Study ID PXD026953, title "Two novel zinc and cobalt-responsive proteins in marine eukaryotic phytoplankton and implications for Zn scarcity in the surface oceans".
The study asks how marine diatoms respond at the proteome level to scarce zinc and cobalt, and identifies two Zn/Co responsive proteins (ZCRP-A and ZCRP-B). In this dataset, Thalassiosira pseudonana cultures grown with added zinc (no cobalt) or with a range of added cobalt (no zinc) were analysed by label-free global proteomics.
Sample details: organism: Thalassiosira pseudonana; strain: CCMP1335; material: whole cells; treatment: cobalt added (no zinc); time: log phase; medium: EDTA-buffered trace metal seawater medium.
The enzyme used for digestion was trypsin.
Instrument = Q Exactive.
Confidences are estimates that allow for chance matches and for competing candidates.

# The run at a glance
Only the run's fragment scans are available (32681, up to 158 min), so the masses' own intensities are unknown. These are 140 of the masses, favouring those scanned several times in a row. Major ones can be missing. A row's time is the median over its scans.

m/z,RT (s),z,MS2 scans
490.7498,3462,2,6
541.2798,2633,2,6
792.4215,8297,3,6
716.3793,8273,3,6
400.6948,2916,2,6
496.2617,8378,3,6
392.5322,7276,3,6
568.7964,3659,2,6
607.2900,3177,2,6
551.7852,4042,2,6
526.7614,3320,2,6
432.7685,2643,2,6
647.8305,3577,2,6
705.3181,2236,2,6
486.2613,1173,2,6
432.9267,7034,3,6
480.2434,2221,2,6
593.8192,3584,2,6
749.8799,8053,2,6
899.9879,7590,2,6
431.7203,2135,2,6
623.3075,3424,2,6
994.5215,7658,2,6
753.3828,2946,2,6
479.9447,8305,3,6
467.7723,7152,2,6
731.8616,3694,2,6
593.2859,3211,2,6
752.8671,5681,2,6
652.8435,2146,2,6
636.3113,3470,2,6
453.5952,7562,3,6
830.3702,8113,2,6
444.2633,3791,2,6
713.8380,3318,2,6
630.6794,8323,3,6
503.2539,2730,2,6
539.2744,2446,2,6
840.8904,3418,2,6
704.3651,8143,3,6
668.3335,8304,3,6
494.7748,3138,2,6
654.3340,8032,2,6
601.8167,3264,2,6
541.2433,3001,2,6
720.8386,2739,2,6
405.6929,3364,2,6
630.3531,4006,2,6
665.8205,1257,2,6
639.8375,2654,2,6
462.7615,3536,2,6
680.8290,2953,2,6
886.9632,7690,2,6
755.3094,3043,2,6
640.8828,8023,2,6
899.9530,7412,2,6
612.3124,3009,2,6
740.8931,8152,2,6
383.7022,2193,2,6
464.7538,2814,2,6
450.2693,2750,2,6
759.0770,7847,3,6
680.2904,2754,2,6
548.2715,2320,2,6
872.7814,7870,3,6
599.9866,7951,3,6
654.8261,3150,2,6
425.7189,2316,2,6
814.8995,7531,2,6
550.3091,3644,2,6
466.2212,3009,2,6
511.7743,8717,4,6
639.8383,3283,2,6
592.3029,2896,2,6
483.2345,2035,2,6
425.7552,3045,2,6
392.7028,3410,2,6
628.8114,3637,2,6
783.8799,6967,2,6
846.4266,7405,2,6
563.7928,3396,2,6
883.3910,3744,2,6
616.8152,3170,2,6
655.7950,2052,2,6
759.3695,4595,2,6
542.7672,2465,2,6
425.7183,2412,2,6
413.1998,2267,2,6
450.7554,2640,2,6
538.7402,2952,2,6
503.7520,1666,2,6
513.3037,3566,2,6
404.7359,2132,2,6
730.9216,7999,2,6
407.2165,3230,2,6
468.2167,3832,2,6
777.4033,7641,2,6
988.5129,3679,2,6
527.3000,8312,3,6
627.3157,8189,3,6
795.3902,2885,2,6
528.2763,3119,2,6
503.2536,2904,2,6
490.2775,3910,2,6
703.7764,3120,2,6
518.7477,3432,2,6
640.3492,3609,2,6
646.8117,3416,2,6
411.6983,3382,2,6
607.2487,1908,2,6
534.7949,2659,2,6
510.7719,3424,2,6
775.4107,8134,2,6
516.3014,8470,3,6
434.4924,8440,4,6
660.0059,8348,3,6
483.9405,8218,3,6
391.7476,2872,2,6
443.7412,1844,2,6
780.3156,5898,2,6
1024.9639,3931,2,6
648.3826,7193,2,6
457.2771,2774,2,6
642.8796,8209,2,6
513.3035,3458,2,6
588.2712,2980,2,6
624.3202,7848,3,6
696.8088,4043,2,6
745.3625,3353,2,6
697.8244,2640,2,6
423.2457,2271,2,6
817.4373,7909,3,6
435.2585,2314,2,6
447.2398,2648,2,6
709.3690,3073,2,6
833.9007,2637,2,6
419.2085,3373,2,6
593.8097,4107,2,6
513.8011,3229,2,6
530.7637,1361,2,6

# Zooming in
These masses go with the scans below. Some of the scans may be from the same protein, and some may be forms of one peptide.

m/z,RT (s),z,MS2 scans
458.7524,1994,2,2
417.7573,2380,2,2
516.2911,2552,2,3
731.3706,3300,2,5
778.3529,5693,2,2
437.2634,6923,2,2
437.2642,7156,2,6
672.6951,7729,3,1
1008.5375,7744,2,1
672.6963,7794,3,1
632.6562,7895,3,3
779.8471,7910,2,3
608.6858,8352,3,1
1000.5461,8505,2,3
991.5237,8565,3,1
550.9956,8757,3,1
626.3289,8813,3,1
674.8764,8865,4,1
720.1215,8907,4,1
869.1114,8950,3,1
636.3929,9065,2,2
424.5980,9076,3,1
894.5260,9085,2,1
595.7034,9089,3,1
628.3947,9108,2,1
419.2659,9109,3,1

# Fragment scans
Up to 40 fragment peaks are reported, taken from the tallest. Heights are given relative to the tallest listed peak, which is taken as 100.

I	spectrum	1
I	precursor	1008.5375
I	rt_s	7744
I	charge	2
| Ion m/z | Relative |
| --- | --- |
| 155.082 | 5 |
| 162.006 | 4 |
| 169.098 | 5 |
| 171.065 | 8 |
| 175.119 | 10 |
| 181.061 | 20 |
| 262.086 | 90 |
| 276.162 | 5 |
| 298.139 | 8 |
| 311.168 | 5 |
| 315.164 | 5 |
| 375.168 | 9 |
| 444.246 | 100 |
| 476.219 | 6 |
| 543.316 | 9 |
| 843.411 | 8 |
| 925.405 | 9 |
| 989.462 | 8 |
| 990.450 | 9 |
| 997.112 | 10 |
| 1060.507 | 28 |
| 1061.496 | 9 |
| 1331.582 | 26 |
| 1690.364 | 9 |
Peak labels: {"169.098": "int(PA)", "262.086": "b2", "298.139": "int(PAE)", "375.168": "b3", "444.246": "y4", "476.219": "b4", "543.316": "y5"}
Candidates, best first:
#1 NM[Oxidation]ITGSATADVGLLLVPAEK: 0.90
From: Translation elongation factor alpha (THAPSDRAFT_41829, B8C995, Thalassiosira pseudonana)

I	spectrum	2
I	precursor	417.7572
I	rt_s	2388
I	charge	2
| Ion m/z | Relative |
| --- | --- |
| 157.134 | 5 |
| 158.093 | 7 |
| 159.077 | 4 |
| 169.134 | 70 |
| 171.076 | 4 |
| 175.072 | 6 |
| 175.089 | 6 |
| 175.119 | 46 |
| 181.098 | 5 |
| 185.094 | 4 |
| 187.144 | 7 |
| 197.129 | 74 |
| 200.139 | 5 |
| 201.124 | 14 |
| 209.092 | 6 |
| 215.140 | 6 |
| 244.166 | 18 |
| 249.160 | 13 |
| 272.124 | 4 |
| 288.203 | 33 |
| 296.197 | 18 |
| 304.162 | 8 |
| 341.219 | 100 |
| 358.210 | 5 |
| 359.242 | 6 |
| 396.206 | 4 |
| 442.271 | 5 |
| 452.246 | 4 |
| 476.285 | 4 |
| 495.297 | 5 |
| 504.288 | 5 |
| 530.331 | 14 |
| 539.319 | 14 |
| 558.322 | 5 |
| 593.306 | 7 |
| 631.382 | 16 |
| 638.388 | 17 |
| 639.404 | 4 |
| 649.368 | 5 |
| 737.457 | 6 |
Peak labels: {"169.134": "a2", "197.129": "b2", "244.166": "y2", "296.197": "b3", "341.219": "y3", "442.271": "y4", "476.285": "b5-H2O", "539.319": "y5", "638.388": "y6", "737.457": "y7"}
Candidates, best first:
#1 PVVPTPPK: 0.99
From: Cathepsin propeptide inhibitor domain-containing protein (THAPSDRAFT_4439, B8BZA2, Thalassiosira pseudonana)

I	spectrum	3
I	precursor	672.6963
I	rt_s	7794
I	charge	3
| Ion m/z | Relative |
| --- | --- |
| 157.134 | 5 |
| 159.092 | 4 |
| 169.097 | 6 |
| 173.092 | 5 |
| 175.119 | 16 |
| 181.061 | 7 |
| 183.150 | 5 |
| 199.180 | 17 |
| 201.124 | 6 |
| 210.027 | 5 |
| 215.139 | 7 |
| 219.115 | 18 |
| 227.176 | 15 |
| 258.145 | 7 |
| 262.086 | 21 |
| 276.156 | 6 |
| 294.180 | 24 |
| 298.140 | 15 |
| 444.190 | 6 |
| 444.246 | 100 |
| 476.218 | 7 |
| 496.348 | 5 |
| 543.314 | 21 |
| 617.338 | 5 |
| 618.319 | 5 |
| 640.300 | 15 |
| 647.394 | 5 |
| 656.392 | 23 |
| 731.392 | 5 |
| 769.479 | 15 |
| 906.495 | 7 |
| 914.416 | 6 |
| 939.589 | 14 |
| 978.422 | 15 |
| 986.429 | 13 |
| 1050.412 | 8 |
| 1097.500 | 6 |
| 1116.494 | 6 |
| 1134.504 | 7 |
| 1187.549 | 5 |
The same neutral mass as scan 1, at another charge. Recurring here: that scan's b2, b4, y4 and y5.
Peak labels: {"169.097": "int(PA)", "173.092": "int(AT)", "199.180": "int(LL-CO)", "215.139": "int(IT)", "227.176": "int(LL)", "258.145": "y2-H2O", "262.086": "b2", "276.156": "y2", "298.140": "int(PAE)", "444.246": "y4", "476.218": "b4", "543.314": "y5", "656.392": "y6", "769.479": "y7", "939.589": "y9", "978.422": "b10", "1116.494": "b12-H2O", "1134.504": "b12"}
Candidates, best first:
#1 NM[Oxidation]ITGSATADVGLLLVPAEK: 0.99
From: Translation elongation factor alpha (THAPSDRAFT_41829, B8C995, Thalassiosira pseudonana)

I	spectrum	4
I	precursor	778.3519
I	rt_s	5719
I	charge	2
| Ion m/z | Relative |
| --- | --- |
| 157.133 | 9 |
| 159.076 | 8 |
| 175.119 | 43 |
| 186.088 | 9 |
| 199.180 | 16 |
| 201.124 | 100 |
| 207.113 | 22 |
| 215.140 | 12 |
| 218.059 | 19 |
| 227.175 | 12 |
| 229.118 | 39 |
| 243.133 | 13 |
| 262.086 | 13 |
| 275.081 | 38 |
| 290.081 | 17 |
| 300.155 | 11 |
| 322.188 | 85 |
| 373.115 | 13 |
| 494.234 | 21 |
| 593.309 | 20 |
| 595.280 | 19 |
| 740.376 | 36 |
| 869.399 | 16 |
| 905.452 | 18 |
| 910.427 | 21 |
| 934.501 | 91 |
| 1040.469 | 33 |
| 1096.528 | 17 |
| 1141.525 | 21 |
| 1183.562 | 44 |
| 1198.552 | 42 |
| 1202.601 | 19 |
Peak labels: {"159.076": "int(GT)", "175.119": "y1", "201.124": "a2", "215.140": "int(IE-CO)", "229.118": "b2", "243.133": "int(IE)", "300.155": "int(IEG)", "322.188": "y2", "494.234": "y4", "593.309": "y5", "740.376": "y6", "869.399": "y7", "1040.469": "y9", "1141.525": "y10", "1198.552": "y11"}
Candidates, best first:
#1 DIEGTGNEFVGDFR: 0.99
From: Fucoxanthin chlorophyll a/c protein 4 (Lhcf4, B8CFG5, Thalassiosira pseudonana)

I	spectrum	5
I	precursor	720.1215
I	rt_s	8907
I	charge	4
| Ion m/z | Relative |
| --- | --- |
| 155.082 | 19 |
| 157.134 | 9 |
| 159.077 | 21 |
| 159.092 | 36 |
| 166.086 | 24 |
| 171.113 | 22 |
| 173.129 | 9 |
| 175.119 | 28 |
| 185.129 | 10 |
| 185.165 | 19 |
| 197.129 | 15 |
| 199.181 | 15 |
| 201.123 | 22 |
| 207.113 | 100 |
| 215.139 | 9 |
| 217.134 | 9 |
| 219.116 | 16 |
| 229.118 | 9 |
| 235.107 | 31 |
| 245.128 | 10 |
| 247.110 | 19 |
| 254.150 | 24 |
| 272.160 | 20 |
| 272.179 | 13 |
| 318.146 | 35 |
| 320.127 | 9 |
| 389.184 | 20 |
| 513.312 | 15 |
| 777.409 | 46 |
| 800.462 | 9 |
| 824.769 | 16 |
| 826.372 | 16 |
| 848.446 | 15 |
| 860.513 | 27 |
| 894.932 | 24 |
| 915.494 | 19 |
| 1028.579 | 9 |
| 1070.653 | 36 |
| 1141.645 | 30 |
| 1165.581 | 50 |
Peak labels: {"175.119": "y1", "207.113": "a2", "235.107": "b2", "318.146": "b3-H2O", "389.184": "b4-H2O", "777.409": "y6", "848.446": "y7", "1165.581": "y10"}
Candidates, best first:
#1 SFTAMVAVQEHP[Oxidation]GVLKPGYAPVVFC[Carbamidomethyl]R with an M+1 precursor: 0.40
#2 SFTAM[Oxidation]VAVQEHPGVLKPGYAPVVFC[Carbamidomethyl]R with an M+1 precursor: 0.15
From: Translation elongation factor alpha (THAPSDRAFT_41829, B8C995, Thalassiosira pseudonana), if the peptide is right

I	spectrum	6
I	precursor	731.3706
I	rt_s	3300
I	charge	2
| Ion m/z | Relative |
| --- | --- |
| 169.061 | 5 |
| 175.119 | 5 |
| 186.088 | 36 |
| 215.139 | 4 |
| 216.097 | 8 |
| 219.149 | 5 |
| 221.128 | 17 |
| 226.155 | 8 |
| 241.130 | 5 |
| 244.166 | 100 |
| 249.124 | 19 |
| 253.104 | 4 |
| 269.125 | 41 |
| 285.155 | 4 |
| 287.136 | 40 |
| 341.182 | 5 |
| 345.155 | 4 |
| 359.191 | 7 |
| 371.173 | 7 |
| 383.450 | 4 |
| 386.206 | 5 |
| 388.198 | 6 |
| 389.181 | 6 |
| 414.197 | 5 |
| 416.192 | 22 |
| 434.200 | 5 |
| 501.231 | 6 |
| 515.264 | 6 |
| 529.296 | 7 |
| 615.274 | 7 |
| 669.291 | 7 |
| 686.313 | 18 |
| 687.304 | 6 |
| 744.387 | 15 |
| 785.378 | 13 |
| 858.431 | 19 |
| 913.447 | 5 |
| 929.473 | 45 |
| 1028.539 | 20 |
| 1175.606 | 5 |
Peak labels: {"169.061": "b2-NH3", "186.088": "b2", "216.097": "int(NT)", "221.128": "int(TF-CO)", "226.155": "y2-H2O", "244.166": "y2", "249.124": "int(TF)", "269.125": "b3-H2O", "285.155": "int(VAN)", "287.136": "b3", "341.182": "y3-H2O", "359.191": "y3", "386.206": "int(SQGL)", "414.197": "int(QGLD)", "416.192": "b4-H2O", "434.200": "b4", "515.264": "b5-H2O", "529.296": "y5", "744.387": "y7", "858.431": "y8", "929.473": "y9", "1028.539": "y10", "1175.606": "y11"}
Candidates, best first:
#1 ANTFVANSQGLDPK: 0.99
From: Malate dehydrogenase (MDH1, B8BQC2, Thalassiosira pseudonana)

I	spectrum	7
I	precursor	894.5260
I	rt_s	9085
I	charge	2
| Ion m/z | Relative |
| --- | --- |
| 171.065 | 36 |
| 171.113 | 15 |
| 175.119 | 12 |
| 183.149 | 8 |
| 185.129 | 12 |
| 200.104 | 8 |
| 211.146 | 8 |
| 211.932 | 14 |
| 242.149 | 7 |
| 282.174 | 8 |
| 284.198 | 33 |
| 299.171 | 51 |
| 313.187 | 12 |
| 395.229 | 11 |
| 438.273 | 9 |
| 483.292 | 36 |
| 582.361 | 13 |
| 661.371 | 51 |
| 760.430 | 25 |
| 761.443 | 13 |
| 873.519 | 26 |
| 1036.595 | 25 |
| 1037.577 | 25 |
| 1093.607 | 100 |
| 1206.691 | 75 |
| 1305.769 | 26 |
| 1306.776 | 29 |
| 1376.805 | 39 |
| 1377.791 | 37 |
Peak labels: {"171.113": "b2", "175.119": "y1", "185.129": "int(LA)", "200.104": "int(AQ)", "242.149": "int(QL)", "284.198": "int(LAV)", "299.171": "b3", "313.187": "int(AQL)", "395.229": "b4-NH3", "483.292": "b5", "582.361": "b6", "661.371": "y5", "760.430": "y6", "873.519": "y7", "1036.595": "y8", "1093.607": "y9", "1206.691": "y10", "1305.769": "y11", "1306.776": "y11 isotope", "1376.805": "y12"}
Candidates, best first:
#1 VAQLAVIGYIVPEIFR: 0.99
From: Fucoxanthin chlorophyll a/c light-harvesting protein, major type (Lhcf7, B8BX93, Thalassiosira pseudonana)

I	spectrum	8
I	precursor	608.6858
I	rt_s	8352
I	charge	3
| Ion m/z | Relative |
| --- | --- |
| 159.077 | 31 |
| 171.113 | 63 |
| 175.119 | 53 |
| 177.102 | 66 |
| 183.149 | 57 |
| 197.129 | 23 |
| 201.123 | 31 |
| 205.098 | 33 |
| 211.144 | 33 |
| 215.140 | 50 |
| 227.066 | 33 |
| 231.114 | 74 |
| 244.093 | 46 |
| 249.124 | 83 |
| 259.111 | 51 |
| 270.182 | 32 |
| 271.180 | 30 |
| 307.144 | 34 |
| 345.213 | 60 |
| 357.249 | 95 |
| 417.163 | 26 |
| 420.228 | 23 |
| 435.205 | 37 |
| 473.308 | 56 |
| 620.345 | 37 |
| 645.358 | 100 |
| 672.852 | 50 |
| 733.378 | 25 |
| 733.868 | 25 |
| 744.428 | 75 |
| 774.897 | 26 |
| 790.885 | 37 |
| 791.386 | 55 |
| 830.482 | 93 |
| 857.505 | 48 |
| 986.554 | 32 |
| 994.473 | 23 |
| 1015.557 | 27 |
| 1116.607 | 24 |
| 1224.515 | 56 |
Peak labels: {"171.113": "b2", "270.182": "b3", "307.144": "y2", "420.228": "y3", "620.345": "y5", "830.482": "y7", "1015.557": "y9"}
Candidates, best first:
#1 VAVLGAAGGIGQPLSLLC[Carbamidomethyl]K: 0.90
From: Malate dehydrogenase (MDH1, B8BQC2, Thalassiosira pseudonana)

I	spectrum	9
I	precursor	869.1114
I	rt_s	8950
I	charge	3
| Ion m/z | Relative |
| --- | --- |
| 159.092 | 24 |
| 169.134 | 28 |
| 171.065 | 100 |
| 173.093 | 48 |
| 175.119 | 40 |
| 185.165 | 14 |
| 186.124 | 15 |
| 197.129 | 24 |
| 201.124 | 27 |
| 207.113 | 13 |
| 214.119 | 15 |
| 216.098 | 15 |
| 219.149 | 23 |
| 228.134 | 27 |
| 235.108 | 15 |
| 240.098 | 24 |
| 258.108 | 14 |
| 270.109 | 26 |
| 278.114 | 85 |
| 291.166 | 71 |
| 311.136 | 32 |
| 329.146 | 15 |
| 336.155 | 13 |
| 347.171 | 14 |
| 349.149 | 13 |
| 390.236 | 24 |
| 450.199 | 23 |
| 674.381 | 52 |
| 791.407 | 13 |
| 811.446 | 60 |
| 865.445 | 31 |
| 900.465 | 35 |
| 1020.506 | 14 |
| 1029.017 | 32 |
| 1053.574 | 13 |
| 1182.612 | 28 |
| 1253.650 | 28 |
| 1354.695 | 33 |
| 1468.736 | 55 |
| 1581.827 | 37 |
Peak labels: {"173.093": "b2", "186.124": "y2-H2O", "207.113": "int(AY-CO)", "214.119": "int(NV)", "216.098": "int(NT)", "228.134": "int(IN)", "235.108": "int(AY)", "240.098": "int(EQ-H2O)", "258.108": "int(EQ)", "278.114": "int(YN)", "291.166": "y3", "311.136": "int(EQA-H2O)", "329.146": "int(EQA)", "336.155": "b3", "347.171": "int(QAF)", "349.149": "int(AYN)", "390.236": "y4", "450.199": "b4", "674.381": "y7", "791.407": "y15++", "811.446": "y8", "900.465": "y17++", "1020.506": "y19-NH3++", "1029.017": "y19++", "1053.574": "y10", "1182.612": "y11", "1253.650": "y12", "1354.695": "y13", "1468.736": "y14", "1581.827": "y15"}
Candidates, best first:
#1 TAYNVEQAFINTAEEIHGNIVSGK: 0.90
From: Uncharacterized protein (THAPSDRAFT_18220, B8C8T6, Thalassiosira pseudonana)

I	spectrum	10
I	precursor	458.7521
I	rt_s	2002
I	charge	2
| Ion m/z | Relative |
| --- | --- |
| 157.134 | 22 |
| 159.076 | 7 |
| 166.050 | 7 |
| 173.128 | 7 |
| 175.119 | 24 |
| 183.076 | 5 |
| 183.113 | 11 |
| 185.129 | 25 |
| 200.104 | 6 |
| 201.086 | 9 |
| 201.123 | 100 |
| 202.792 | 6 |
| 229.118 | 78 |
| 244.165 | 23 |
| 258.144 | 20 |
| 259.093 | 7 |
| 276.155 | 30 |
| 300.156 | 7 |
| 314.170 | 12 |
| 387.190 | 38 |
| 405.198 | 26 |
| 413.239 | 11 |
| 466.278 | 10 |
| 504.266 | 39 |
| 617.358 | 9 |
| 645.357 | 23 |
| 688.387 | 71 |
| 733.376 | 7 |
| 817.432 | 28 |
Peak labels: {"157.134": "int(AI-CO)", "183.076": "int(EA-H2O)", "185.129": "int(AI)", "201.086": "int(EA)", "201.123": "a2", "229.118": "b2", "258.144": "y2-H2O", "259.093": "int(EE)", "276.155": "y2", "300.156": "b3", "314.170": "int(EAI)", "387.190": "y3-H2O", "405.198": "y3", "413.239": "b4", "504.266": "y4", "688.387": "y6", "817.432": "y7"}
Candidates, best first:
#1 VEAIVEEK: 0.99
From: Cathepsin propeptide inhibitor domain-containing protein (THAPSDRAFT_4439, B8BZA2, Thalassiosira pseudonana)

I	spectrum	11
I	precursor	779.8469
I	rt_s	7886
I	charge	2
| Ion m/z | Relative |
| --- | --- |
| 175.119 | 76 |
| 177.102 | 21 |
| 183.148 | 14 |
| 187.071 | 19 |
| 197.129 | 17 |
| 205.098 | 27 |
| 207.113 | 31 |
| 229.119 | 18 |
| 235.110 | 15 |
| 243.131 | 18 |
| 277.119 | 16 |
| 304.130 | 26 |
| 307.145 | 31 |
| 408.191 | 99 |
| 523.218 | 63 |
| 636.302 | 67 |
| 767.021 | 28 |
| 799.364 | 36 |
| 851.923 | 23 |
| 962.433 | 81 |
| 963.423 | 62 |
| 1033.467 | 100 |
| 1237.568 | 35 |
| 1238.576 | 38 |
Peak labels: {"177.102": "int(FG-CO)", "205.098": "int(FG)", "229.119": "int(LD)", "304.130": "b3-H2O", "307.145": "y2", "408.191": "y3", "523.218": "y4", "636.302": "y5", "799.364": "y6", "962.433": "y7", "1033.467": "y8", "1237.568": "y10", "1238.576": "y10 isotope"}
Candidates, best first:
#1 SSFGFAYYLDTC[Carbamidomethyl]K: 0.99
From: Translation elongation factor alpha (THAPSDRAFT_41829, B8C995, Thalassiosira pseudonana)

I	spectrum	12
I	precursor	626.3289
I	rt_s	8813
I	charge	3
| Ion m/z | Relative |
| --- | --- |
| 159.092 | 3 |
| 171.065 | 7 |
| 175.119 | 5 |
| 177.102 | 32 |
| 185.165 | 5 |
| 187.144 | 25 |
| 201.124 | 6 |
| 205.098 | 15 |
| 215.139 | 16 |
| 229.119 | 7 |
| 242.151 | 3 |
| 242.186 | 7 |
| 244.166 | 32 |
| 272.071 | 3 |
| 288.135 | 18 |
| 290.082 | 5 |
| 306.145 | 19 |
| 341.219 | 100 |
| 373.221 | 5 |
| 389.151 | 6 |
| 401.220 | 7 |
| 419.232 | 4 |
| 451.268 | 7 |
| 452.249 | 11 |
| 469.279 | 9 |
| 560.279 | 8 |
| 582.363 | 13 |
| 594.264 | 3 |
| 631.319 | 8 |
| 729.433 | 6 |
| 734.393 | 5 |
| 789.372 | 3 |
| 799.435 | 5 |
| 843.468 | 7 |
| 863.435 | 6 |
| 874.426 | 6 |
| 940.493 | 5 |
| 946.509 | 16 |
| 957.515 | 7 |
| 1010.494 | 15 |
Peak labels: {"177.102": "a2", "187.144": "int(TL-CO)", "201.124": "int(VE-CO)", "205.098": "b2", "215.139": "int(TL)", "229.119": "int(VE)", "242.151": "int(IQ)", "244.166": "y2", "272.071": "int(EC[Carbamidomethyl]-H2O)", "288.135": "b3-H2O", "290.082": "int(EC[Carbamidomethyl])", "306.145": "b3", "341.219": "y3", "389.151": "int(VEC[Carbamidomethyl])", "401.220": "b4-H2O", "419.232": "b4", "451.268": "y4-H2O", "452.249": "y4-NH3", "469.279": "y4", "582.363": "y5", "729.433": "y6", "789.372": "b7-H2O", "843.468": "y7", "940.493": "y8-NH3", "957.515": "y8"}
Candidates, best first:
#1 GFTLVEC[Carbamidomethyl]LNNFIQPPK: 0.99
From: Translation elongation factor alpha (THAPSDRAFT_41829, B8C995, Thalassiosira pseudonana)

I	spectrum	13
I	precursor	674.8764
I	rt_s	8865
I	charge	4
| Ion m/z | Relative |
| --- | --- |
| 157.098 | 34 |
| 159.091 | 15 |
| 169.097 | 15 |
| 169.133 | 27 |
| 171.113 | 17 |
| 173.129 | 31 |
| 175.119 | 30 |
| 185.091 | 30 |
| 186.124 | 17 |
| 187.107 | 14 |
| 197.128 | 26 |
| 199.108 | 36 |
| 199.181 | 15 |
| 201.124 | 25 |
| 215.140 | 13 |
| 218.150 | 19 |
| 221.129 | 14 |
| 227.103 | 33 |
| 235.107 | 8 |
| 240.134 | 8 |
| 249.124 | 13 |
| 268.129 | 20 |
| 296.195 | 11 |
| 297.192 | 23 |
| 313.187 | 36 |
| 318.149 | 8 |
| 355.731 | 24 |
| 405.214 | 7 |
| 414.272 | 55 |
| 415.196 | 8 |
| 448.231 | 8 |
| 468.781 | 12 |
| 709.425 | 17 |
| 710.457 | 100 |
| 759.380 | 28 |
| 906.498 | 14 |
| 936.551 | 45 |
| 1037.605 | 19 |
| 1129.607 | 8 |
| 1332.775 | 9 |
Peak labels: {"157.098": "a2", "169.097": "int(PA)", "169.133": "int(PV-CO)", "171.113": "int(VA)", "185.091": "b2", "197.128": "int(PV)", "199.108": "int(PT)", "201.124": "y2-NH3", "218.150": "y2", "221.129": "int(TF-CO)", "227.103": "int(PE)", "235.107": "int(FS)", "249.124": "int(TF)", "268.129": "b3-H2O", "296.195": "int(PVV)", "297.192": "int(PAK)", "313.187": "int(PSK)", "355.731": "y7++", "405.214": "int(SLFG)", "414.272": "y4", "415.196": "b4-H2O", "468.781": "y9++", "710.457": "y7", "936.551": "y9", "1037.605": "y10", "1332.775": "y13"}
Candidates, best first:
#1 SPTFSLFGGASPSKPVVTPEPAKPVAK: 0.90
From: Cathepsin propeptide inhibitor domain-containing protein (THAPSDRAFT_4439, B8BZA2, Thalassiosira pseudonana)

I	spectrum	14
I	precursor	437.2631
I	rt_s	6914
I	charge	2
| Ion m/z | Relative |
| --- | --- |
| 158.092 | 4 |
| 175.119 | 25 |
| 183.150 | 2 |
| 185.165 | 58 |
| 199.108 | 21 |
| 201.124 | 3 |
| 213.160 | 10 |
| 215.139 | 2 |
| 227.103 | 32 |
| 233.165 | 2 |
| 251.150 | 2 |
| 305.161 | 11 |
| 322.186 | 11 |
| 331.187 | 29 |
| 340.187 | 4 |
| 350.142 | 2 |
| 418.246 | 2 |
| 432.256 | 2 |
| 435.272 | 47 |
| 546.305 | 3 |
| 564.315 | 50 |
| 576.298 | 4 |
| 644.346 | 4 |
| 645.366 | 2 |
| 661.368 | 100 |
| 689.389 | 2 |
Peak labels: {"158.092": "y1-NH3", "175.119": "y1", "185.165": "a2", "199.108": "int(PE-CO)", "213.160": "b2", "227.103": "int(PE)", "305.161": "y2-NH3", "322.186": "y2", "331.187": "y5++", "340.187": "int(PEI)", "418.246": "y3-NH3", "435.272": "y3", "546.305": "y4-H2O", "564.315": "y4", "644.346": "y5-NH3", "661.368": "y5"}
Candidates, best first:
#1 IVPEIFR: 0.99
From: Fucoxanthin chlorophyll a/c light-harvesting protein, major type (Lhcf7, B8BX93, Thalassiosira pseudonana)

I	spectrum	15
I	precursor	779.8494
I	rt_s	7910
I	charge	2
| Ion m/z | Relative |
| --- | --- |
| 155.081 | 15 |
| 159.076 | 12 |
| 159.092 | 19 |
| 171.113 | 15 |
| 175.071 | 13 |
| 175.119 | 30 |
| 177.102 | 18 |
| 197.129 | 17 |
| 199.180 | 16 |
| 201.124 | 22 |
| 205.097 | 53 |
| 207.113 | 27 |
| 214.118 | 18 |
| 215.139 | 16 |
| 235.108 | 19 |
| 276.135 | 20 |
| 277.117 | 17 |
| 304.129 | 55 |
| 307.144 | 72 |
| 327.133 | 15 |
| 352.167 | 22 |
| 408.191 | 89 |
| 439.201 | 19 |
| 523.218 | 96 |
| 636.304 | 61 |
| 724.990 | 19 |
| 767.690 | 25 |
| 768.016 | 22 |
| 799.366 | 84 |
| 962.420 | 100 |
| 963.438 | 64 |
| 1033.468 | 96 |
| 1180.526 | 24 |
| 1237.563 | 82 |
Same precursor as scan 11 and at about the same time. Shared peaks include scan 11's y2, y3, y4, y5, y6, y7, y8 and y10.
Peak labels: {"175.071": "b2", "177.102": "int(FG-CO)", "205.097": "int(FG)", "207.113": "int(SF-CO)", "235.108": "int(SF)", "276.135": "int(GFA)", "304.129": "b3-H2O", "307.144": "y2", "327.133": "int(YY)", "352.167": "int(FGF)", "408.191": "y3", "439.201": "int(SFGF)", "523.218": "y4", "636.304": "y5", "799.366": "y6", "962.420": "y7", "1033.468": "y8", "1180.526": "y9", "1237.563": "y10"}
Candidates, best first:
#1 SSFGFAYYLDTC[Carbamidomethyl]K: 0.99
From: Translation elongation factor alpha (THAPSDRAFT_41829, B8C995, Thalassiosira pseudonana)

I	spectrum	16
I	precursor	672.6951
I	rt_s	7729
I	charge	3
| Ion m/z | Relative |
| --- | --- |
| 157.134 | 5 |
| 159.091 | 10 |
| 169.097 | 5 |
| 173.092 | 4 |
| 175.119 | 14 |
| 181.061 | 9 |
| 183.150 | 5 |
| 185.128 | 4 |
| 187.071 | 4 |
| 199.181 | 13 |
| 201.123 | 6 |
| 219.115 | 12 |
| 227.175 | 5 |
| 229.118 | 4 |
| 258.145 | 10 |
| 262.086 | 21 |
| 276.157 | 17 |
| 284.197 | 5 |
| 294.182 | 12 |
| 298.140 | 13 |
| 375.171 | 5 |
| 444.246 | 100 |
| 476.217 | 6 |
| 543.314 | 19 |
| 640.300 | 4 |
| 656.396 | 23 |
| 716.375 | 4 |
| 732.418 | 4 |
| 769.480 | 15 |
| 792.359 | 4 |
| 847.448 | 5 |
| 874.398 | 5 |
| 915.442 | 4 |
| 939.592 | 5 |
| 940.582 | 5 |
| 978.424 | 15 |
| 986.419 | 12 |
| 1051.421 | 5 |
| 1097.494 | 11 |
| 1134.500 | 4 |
Same neutral mass as scan 1, at another charge and at about the same time. The peaks in common include scan 1's b2, b3, b4, y4 and y5.
Peak labels: {"169.097": "int(PA)", "173.092": "int(AT)", "187.071": "int(AD)", "199.181": "int(LL-CO)", "227.175": "int(LL)", "258.145": "y2-H2O", "262.086": "b2", "276.157": "y2", "284.197": "int(GLL)", "298.140": "int(PAE)", "375.171": "b3", "444.246": "y4", "476.217": "b4", "543.314": "y5", "656.396": "y6", "769.480": "y7", "792.359": "b8", "939.592": "y9", "978.424": "b10", "1134.500": "b12"}
Candidates, best first:
#1 NM[Oxidation]ITGSATADVGLLLVPAEK: 0.99
From: Translation elongation factor alpha (THAPSDRAFT_41829, B8C995, Thalassiosira pseudonana)

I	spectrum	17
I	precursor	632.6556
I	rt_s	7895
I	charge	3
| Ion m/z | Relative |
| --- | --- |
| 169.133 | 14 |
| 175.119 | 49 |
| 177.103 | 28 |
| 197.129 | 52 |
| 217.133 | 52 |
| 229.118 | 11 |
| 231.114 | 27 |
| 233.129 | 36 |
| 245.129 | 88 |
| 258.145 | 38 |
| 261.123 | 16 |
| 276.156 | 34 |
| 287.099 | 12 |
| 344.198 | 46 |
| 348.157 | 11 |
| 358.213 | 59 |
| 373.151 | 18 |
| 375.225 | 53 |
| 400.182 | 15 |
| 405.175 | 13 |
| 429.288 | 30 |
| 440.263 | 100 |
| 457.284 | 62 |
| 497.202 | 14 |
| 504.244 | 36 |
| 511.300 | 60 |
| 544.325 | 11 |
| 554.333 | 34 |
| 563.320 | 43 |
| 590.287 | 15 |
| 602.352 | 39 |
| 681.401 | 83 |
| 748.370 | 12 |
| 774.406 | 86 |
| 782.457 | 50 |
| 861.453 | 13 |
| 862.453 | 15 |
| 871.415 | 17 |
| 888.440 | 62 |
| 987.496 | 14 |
Peak labels: {"169.133": "a2", "197.129": "b2", "258.145": "y2-H2O", "276.156": "y2", "287.099": "int(NGD)", "344.198": "b3", "348.157": "int(PYS)", "358.213": "int(PFI)", "375.225": "y3", "400.182": "int(GDNL)", "405.175": "int(PYSG)", "429.288": "a4", "457.284": "b4", "554.333": "b5", "590.287": "y11++", "602.352": "y5", "774.406": "y7", "861.453": "b8", "871.415": "y8-NH3", "888.440": "y8"}
Candidates, best first:
#1 VPFIPYSGFNGDNLVEK: 0.99
From: Translation elongation factor alpha (THAPSDRAFT_41829, B8C995, Thalassiosira pseudonana)

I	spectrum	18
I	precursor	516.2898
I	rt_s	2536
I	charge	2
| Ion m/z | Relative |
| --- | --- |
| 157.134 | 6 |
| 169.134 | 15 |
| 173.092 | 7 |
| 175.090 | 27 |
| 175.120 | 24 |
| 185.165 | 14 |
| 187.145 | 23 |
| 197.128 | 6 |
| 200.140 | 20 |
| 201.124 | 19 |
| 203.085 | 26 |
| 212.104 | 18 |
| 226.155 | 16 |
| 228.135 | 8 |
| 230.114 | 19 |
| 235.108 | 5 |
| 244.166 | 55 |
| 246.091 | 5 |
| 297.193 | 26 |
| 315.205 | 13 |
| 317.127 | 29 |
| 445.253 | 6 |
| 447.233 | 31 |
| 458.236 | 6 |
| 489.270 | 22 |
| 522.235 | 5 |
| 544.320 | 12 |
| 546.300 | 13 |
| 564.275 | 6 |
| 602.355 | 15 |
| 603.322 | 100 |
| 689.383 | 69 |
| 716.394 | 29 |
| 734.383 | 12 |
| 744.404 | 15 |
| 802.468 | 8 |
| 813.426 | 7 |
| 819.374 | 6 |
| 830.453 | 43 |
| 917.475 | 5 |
Peak labels: {"212.104": "b3-H2O", "226.155": "y2-H2O", "230.114": "b3", "244.166": "y2", "297.193": "y3-H2O", "315.205": "y3", "489.270": "y5", "602.355": "y6", "689.383": "y7", "802.468": "y8"}
Candidates, best first:
#1 AGTISISSAPK: 0.99
From: Cathepsin propeptide inhibitor domain-containing protein (THAPSDRAFT_4439, B8BZA2, Thalassiosira pseudonana)

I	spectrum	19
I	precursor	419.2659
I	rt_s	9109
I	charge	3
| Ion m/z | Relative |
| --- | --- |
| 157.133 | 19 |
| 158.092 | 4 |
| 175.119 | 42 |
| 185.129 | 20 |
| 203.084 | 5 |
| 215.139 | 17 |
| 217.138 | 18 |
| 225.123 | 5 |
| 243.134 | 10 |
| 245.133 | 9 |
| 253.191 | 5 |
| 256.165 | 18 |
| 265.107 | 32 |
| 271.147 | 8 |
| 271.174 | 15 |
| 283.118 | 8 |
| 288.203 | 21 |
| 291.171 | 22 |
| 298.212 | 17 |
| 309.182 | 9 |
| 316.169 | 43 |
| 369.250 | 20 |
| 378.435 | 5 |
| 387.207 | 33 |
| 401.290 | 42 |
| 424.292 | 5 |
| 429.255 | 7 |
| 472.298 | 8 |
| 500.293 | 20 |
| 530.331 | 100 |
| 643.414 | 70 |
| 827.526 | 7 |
Peak labels: {"157.133": "a2", "158.092": "y1-NH3", "175.119": "y1", "185.129": "b2", "203.084": "int(AM)", "215.139": "int(LE-CO)", "217.138": "int(ML-CO)", "225.123": "int(LE-H2O)", "243.134": "int(LE)", "245.133": "int(ML)", "271.174": "y2-NH3", "288.203": "y2", "298.212": "int(LAI)", "316.169": "b3", "387.207": "int(AMLA)", "401.290": "y3", "429.255": "b4", "472.298": "a5", "500.293": "b5", "530.331": "y4", "643.414": "y5"}
Candidates, best first:
#1 LAMLAILELLR: 0.99
From: Fucoxanthin chlorophyll a/c light-harvesting protein, major type (Lhcf7, B8BX93, Thalassiosira pseudonana)

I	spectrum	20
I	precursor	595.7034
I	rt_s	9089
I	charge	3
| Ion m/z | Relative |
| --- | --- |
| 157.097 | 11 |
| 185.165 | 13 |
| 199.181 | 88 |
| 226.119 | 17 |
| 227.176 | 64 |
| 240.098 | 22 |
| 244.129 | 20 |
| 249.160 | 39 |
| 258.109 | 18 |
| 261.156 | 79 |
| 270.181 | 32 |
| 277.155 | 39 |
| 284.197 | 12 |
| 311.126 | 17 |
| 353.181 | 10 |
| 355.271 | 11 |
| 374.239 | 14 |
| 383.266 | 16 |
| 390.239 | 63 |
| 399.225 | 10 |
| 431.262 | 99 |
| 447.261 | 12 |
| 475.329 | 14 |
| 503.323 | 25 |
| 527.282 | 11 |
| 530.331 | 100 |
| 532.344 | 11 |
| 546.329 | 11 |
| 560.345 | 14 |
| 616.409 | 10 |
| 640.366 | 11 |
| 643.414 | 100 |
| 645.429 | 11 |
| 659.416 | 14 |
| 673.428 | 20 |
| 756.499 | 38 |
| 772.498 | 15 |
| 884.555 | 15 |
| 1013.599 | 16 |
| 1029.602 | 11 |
Peak labels: {"157.097": "int(GV)", "199.181": "a2", "227.176": "b2", "240.098": "int(EQ-H2O)", "244.129": "y2-NH3", "249.160": "int(LY-CO)", "258.109": "int(EQ)", "261.156": "y2", "270.181": "int(LGV)", "277.155": "int(LY)", "284.197": "int(LLG)", "374.239": "y3", "383.266": "int(LLGV)", "390.239": "b3", "399.225": "int(LGVE)", "431.262": "y4", "447.261": "int(YLLG)", "475.329": "a4", "503.323": "b4", "530.331": "y5", "616.409": "b5", "643.414": "y6", "673.428": "b6", "756.499": "y7", "772.498": "b7", "884.555": "y8", "1013.599": "y9", "1029.602": "b9"}
Candidates, best first:
#1 LLYLLGVEQIIVGINK: 0.99
From: Translation elongation factor alpha (THAPSDRAFT_41829, B8C995, Thalassiosira pseudonana)

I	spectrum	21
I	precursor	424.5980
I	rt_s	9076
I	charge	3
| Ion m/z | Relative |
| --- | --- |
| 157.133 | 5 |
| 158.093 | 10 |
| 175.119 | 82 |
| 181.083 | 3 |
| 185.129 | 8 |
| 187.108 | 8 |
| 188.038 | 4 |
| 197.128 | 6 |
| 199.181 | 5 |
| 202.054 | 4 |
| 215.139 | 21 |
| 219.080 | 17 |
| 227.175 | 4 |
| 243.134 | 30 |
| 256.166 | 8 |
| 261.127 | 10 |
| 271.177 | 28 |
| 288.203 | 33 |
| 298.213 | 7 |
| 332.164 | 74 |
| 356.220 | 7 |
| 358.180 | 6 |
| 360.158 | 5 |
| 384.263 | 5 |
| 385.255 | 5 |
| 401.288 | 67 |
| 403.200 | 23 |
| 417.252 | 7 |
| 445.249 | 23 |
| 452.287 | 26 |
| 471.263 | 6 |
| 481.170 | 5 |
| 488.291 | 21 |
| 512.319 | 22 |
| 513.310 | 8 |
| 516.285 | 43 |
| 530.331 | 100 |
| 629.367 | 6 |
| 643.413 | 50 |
Relative to scan 19, this peptide measures about 16.00 Da heavier. Recurring here: scan 19's b2, y1, y2, y3, y4 and y5. Moved by the same mass: that scan's b3 to 332.164, b4 to 445.249, b5 to 516.285.
Peak labels: {"157.133": "a2", "158.093": "y1-NH3", "175.119": "y1", "185.129": "b2", "199.181": "int(IL-CO)", "215.139": "int(LE-CO)", "219.080": "int(AM[Oxidation])", "227.175": "int(IL)", "243.134": "int(LE)", "261.127": "int(M[Oxidation]L)", "271.177": "y2-NH3", "288.203": "y2", "298.213": "int(LAI)", "332.164": "b3", "356.220": "int(ILE)", "384.263": "y3-NH3", "401.288": "y3", "403.200": "int(AM[Oxidation]LA)", "417.252": "a4", "445.249": "b4", "452.287": "b5-CH4SO", "488.291": "a5", "512.319": "y4-H2O", "516.285": "b5", "530.331": "y4", "629.367": "b6", "643.413": "y5"}
Candidates, best first:
#1 LAM[Oxidation]LAILELLR: 0.99
From: Fucoxanthin chlorophyll a/c light-harvesting protein, major type (Lhcf7, B8BX93, Thalassiosira pseudonana)

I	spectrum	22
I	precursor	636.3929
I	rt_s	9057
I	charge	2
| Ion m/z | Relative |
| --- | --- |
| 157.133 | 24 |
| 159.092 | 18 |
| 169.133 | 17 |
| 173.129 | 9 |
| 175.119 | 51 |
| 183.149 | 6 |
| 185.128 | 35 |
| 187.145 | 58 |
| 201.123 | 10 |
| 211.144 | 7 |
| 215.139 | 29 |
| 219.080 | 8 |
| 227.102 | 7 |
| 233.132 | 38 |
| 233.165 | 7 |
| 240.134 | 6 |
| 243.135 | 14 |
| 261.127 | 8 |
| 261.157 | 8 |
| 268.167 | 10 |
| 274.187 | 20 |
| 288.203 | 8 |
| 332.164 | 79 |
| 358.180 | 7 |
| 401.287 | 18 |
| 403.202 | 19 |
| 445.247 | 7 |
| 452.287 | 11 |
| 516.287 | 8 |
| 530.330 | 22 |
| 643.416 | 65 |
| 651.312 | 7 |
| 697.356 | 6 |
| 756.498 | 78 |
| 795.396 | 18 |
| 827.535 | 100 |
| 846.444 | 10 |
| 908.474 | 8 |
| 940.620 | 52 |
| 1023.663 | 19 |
The same neutral mass as scan 21, in a different charge state and at about the same time. Recurring here: scan 21's b3, b4, b5, y1, y2, y3, y4 and y5.
Peak labels: {"157.133": "a2", "175.119": "y1", "185.128": "b2", "215.139": "int(LE-CO)", "219.080": "int(AM[Oxidation])", "233.132": "int(M[Oxidation]L-CO)", "243.135": "int(LE)", "261.127": "int(M[Oxidation]L)", "268.167": "b3-CH4SO", "288.203": "y2", "332.164": "b3", "401.287": "y3", "403.202": "int(AM[Oxidation]LA)", "445.247": "b4", "452.287": "b5-CH4SO", "516.287": "b5", "530.330": "y4", "643.416": "y5", "756.498": "y6", "827.535": "y7", "940.620": "y8", "1023.663": "y9-CH4SO"}
Candidates, best first:
#1 LAM[Oxidation]LAILELLR: 0.99
From: Fucoxanthin chlorophyll a/c light-harvesting protein, major type (Lhcf7, B8BX93, Thalassiosira pseudonana)

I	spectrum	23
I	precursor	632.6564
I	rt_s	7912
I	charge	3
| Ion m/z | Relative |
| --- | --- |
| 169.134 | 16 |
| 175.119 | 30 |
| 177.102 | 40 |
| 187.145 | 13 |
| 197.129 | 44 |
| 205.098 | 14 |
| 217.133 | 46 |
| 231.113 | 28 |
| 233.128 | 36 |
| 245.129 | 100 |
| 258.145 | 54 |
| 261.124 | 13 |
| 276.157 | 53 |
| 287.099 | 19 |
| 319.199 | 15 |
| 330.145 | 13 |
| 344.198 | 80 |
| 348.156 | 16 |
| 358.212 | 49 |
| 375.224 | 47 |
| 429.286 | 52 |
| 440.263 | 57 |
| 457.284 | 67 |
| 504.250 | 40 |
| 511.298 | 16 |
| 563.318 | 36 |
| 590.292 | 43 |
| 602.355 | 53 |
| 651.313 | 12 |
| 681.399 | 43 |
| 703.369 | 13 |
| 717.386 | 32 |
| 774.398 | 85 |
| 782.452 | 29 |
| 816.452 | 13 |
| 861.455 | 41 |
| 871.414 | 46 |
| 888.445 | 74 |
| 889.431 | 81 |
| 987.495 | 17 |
The same precursor as scan 17 and at about the same time. Shared peaks include that scan's b4, b8, y2, y3, y5, y7, y8 and y11++.
Peak labels: {"169.134": "a2", "177.102": "int(GF-CO)", "197.129": "b2", "205.098": "int(GF)", "217.133": "int(PF-CO)", "233.128": "int(PY-CO)", "245.129": "int(PF)", "258.145": "y2-H2O", "261.124": "int(PY)", "276.157": "y2", "287.099": "int(NGD)", "330.145": "int(PYS-H2O)", "344.198": "b3", "348.156": "int(PYS)", "358.212": "int(PFI)", "375.224": "y3", "429.286": "a4", "457.284": "b4", "590.292": "y11++", "602.355": "y5", "717.386": "b6", "774.398": "y7", "861.455": "b8", "871.414": "y8-NH3", "888.445": "y8"}
Candidates, best first:
#1 VPFIPYSGFNGDNLVEK: 0.99
From: Translation elongation factor alpha (THAPSDRAFT_41829, B8C995, Thalassiosira pseudonana)

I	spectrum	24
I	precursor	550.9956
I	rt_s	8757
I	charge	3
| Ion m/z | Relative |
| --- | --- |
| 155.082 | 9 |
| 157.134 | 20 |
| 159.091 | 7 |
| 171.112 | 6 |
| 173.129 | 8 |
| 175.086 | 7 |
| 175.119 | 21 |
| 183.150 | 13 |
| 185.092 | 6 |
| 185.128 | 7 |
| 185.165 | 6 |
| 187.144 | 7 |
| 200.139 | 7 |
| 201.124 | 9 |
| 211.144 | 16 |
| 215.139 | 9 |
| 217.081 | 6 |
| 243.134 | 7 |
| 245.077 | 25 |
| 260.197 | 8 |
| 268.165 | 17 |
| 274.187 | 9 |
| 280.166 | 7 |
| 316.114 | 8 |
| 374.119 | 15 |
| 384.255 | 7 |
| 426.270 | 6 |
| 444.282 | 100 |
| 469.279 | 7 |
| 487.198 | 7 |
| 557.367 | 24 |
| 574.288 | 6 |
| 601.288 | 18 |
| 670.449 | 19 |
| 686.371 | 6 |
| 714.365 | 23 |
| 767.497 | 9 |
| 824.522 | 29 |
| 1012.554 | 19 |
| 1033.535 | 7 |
Peak labels: {"155.082": "int(GP)", "171.112": "int(LG)", "173.129": "int(SI-CO)", "185.092": "int(PS)", "201.124": "int(SI)", "211.144": "b2-NH3", "215.139": "int(EI-CO)", "217.081": "int(DE-CO)", "243.134": "int(EI)", "245.077": "int(DE)", "260.197": "y2", "268.165": "int(LGP)", "374.119": "int(DEE)", "384.255": "y7++", "426.270": "y4-H2O", "444.282": "y4", "557.367": "y5", "601.288": "b5", "670.449": "y6", "686.371": "a6", "714.365": "b6", "767.497": "y7", "824.522": "y8"}
Candidates, best first:
#1 VKDEEILGPLIPSIK: 0.99
From: Coatomer subunit beta (COP2, B8C072, Thalassiosira pseudonana)

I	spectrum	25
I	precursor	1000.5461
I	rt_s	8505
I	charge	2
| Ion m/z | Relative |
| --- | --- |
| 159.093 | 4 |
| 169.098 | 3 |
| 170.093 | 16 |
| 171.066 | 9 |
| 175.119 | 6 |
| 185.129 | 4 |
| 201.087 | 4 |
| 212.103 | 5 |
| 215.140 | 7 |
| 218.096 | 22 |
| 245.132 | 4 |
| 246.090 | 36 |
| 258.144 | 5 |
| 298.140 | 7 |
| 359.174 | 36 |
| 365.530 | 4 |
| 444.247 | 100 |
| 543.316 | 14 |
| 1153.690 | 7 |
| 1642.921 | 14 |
Relative to scan 3, the neutral mass is about 15.99 Da lighter. The peaks in common include scan 3's y4 and y5. Shifted by that mass: scan 3's b2 to 246.090.
Peak labels: {"169.098": "int(PA)", "201.087": "int(AE)", "215.140": "int(IT)", "218.096": "a2", "245.132": "int(MI)", "246.090": "b2", "258.144": "y2-H2O", "298.140": "int(PAE)", "359.174": "b3", "444.247": "y4", "543.316": "y5", "1153.690": "y11"}
Candidates, best first:
#1 NMITGSATADVGLLLVPAEK: 0.90
From: Translation elongation factor alpha (THAPSDRAFT_41829, B8C995, Thalassiosira pseudonana)

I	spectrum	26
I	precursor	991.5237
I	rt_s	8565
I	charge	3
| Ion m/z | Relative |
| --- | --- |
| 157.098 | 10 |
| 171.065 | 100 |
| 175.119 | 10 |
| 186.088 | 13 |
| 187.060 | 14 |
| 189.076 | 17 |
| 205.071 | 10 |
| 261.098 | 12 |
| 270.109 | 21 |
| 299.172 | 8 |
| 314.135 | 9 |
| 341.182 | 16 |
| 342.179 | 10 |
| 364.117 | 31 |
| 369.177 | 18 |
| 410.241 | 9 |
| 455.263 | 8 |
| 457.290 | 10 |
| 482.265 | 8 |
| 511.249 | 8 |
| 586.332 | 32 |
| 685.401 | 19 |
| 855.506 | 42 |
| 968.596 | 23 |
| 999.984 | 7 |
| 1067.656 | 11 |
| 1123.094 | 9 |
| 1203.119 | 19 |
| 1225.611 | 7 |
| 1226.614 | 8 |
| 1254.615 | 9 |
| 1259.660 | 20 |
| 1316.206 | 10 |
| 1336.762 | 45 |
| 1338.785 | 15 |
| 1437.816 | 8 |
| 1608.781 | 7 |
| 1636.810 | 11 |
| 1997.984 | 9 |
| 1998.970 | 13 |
Peak labels: {"157.098": "b2", "175.119": "y1", "186.088": "int(GQ)", "270.109": "int(PGD)", "299.172": "int(GQI)", "342.179": "b4", "369.177": "int(PGDV)", "455.263": "b5", "482.265": "int(PGDVI)", "586.332": "y5", "685.401": "y6", "855.506": "y8", "968.596": "y9", "1067.656": "y10", "1123.094": "y22++", "1203.119": "y23++", "1259.660": "y24++", "1316.206": "y25++", "1336.762": "y13", "1437.816": "y14", "1636.810": "b16"}
Candidates, best first:
#1 GVGQIIC[Carbamidomethyl]GTVEQGTLTPGDVIGIVPSNLR, carrying a sodium ion in place of a proton (+21.982 Da) at an undetermined site: 0.40
From: Translation elongation factor alpha (THAPSDRAFT_41829, B8C995, Thalassiosira pseudonana), if the peptide is right

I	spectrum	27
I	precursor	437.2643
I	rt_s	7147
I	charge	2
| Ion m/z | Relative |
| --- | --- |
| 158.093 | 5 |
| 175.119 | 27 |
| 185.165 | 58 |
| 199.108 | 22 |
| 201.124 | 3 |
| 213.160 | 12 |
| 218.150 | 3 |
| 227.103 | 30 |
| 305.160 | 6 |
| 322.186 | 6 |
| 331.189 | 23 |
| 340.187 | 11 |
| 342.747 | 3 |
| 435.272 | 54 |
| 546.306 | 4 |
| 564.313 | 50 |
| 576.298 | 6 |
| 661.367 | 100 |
Same precursor as scan 14, but 4 min later. Shared peaks include scan 14's b2, y1, y2, y3, y4, y5 and y5++.
Peak labels: {"158.093": "y1-NH3", "175.119": "y1", "185.165": "a2", "199.108": "int(PE-CO)", "213.160": "b2", "227.103": "int(PE)", "305.160": "y2-NH3", "322.186": "y2", "331.189": "y5++", "340.187": "int(PEI)", "435.272": "y3", "546.306": "y4-H2O", "564.313": "y4", "661.367": "y5"}
Candidates, best first:
#1 IVPEIFR: 0.99
From: Fucoxanthin chlorophyll a/c light-harvesting protein, major type (Lhcf7, B8BX93, Thalassiosira pseudonana)

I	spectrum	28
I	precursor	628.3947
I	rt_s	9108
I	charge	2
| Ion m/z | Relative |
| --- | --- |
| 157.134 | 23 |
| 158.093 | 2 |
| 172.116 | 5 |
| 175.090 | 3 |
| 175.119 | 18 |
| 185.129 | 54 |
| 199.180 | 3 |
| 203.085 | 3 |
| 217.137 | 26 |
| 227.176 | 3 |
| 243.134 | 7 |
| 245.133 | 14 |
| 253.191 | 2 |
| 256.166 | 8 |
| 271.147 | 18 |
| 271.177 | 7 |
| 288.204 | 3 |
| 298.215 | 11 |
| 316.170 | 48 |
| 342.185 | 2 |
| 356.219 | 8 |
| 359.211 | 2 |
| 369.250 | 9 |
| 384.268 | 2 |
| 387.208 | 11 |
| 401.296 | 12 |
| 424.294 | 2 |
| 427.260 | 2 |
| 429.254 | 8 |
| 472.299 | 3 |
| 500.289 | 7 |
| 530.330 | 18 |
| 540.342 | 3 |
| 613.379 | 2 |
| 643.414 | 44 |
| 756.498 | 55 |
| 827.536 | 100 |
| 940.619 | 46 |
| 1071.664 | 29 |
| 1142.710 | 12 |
The same neutral mass as scan 19, at another charge and at about the same time. The peaks in common include that scan's b2, b3, b4, b5, y1, y2, y4 and y5.
Peak labels: {"157.134": "a2", "158.093": "y1-NH3", "175.090": "int(AM-CO)", "175.119": "y1", "185.129": "b2", "199.180": "int(IL-CO)", "203.085": "int(AM)", "217.137": "int(ML-CO)", "227.176": "int(IL)", "243.134": "int(LE)", "245.133": "int(ML)", "271.177": "y2-NH3", "288.204": "y2", "298.215": "int(LAI)", "316.170": "b3", "356.219": "int(ILE)", "387.208": "int(AMLA)", "429.254": "b4", "472.299": "a5", "500.289": "b5", "530.330": "y4", "613.379": "b6", "643.414": "y5", "756.498": "y6", "827.536": "y7", "940.619": "y8", "1071.664": "y9"}
Candidates, best first:
#1 LAMLAILELLR: 0.99
From: Fucoxanthin chlorophyll a/c light-harvesting protein, major type (Lhcf7, B8BX93, Thalassiosira pseudonana)

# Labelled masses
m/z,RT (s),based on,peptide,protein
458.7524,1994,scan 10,VEAIVEEK,Cathepsin propeptide inhibitor domain-containing protein (B8BZA2)
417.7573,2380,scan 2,PVVPTPPK,Cathepsin propeptide inhibitor domain-containing protein (B8BZA2)
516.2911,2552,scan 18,AGTISISSAPK,Cathepsin propeptide inhibitor domain-containing protein (B8BZA2)
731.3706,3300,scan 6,ANTFVANSQGLDPK,MDH1
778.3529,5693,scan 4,DIEGTGNEFVGDFR,Lhcf4
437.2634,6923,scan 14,IVPEIFR,Lhcf7
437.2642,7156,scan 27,IVPEIFR,Lhcf7
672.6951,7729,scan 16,NM[Oxidation]ITGSATADVGLLLVPAEK,Translation elongation factor alpha (B8C995)
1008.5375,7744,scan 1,NM[Oxidation]ITGSATADVGLLLVPAEK,Translation elongation factor alpha (B8C995)
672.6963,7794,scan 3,NM[Oxidation]ITGSATADVGLLLVPAEK,Translation elongation factor alpha (B8C995)
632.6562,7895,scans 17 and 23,VPFIPYSGFNGDNLVEK,Translation elongation factor alpha (B8C995)
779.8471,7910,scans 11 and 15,SSFGFAYYLDTC[Carbamidomethyl]K,Translation elongation factor alpha (B8C995)
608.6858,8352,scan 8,VAVLGAAGGIGQPLSLLC[Carbamidomethyl]K,MDH1
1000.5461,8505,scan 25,NMITGSATADVGLLLVPAEK,Translation elongation factor alpha (B8C995)
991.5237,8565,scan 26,GVGQIIC[Carbamidomethyl]GTVEQGTLTPGDVIGIVPSNLR with a sodium ion in place of a proton (+21.982 Da) (unlocalised) (only a guess),"Translation elongation factor alpha (B8C995), if the peptide is right"
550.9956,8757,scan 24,VKDEEILGPLIPSIK,COP2
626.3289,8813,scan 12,GFTLVEC[Carbamidomethyl]LNNFIQPPK,Translation elongation factor alpha (B8C995)
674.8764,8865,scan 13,SPTFSLFGGASPSKPVVTPEPAKPVAK,Cathepsin propeptide inhibitor domain-containing protein (B8BZA2)
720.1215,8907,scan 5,SFTAMVAVQEHP[Oxidation]GVLKPGYAPVVFC[Carbamidomethyl]R with an M+1 precursor (only a guess),"Translation elongation factor alpha (B8C995), if the peptide is right"
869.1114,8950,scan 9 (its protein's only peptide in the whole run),TAYNVEQAFINTAEEIHGNIVSGK,Uncharacterized protein (B8C8T6) (rests on one peptide)
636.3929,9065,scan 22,LAM[Oxidation]LAILELLR,Lhcf7
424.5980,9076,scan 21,LAM[Oxidation]LAILELLR,Lhcf7
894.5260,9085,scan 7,VAQLAVIGYIVPEIFR,Lhcf7
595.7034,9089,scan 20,LLYLLGVEQIIVGINK,Translation elongation factor alpha (B8C995)
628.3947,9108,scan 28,LAMLAILELLR,Lhcf7
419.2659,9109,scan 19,LAMLAILELLR,Lhcf7

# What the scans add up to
- Scans 1, 3, 11, 12, 15, 16, 17, 20, 23 and 25: 5 peptides of Translation elongation factor alpha (THAPSDRAFT_41829, B8C995, Thalassiosira pseudonana). These scans cover residues 51-63, 100-119, 146-161, 193-209 and 231-246 of its 453 residues. Scans 5 and 26 may belong here too.
- Scans 2, 10, 13 and 18: 4 peptides of Cathepsin propeptide inhibitor domain-containing protein (THAPSDRAFT_4439, B8BZA2, Thalassiosira pseudonana). These scans cover residues 289-296, 406-413, 813-823 and 836-862 of its 998 residues.
- Scans 6 and 8: 2 peptides of Malate dehydrogenase (MDH1, B8BQC2, Thalassiosira pseudonana). These scans cover residues 36-54 and 195-208 of its 352 residues.
- Scans 7, 14, 19, 21, 22, 27 and 28: 3 peptides of Fucoxanthin chlorophyll a/c light-harvesting protein, major type (Lhcf7, B8BX93, Thalassiosira pseudonana). These scans cover residues 71-86 and 158-168 of its 194 residues.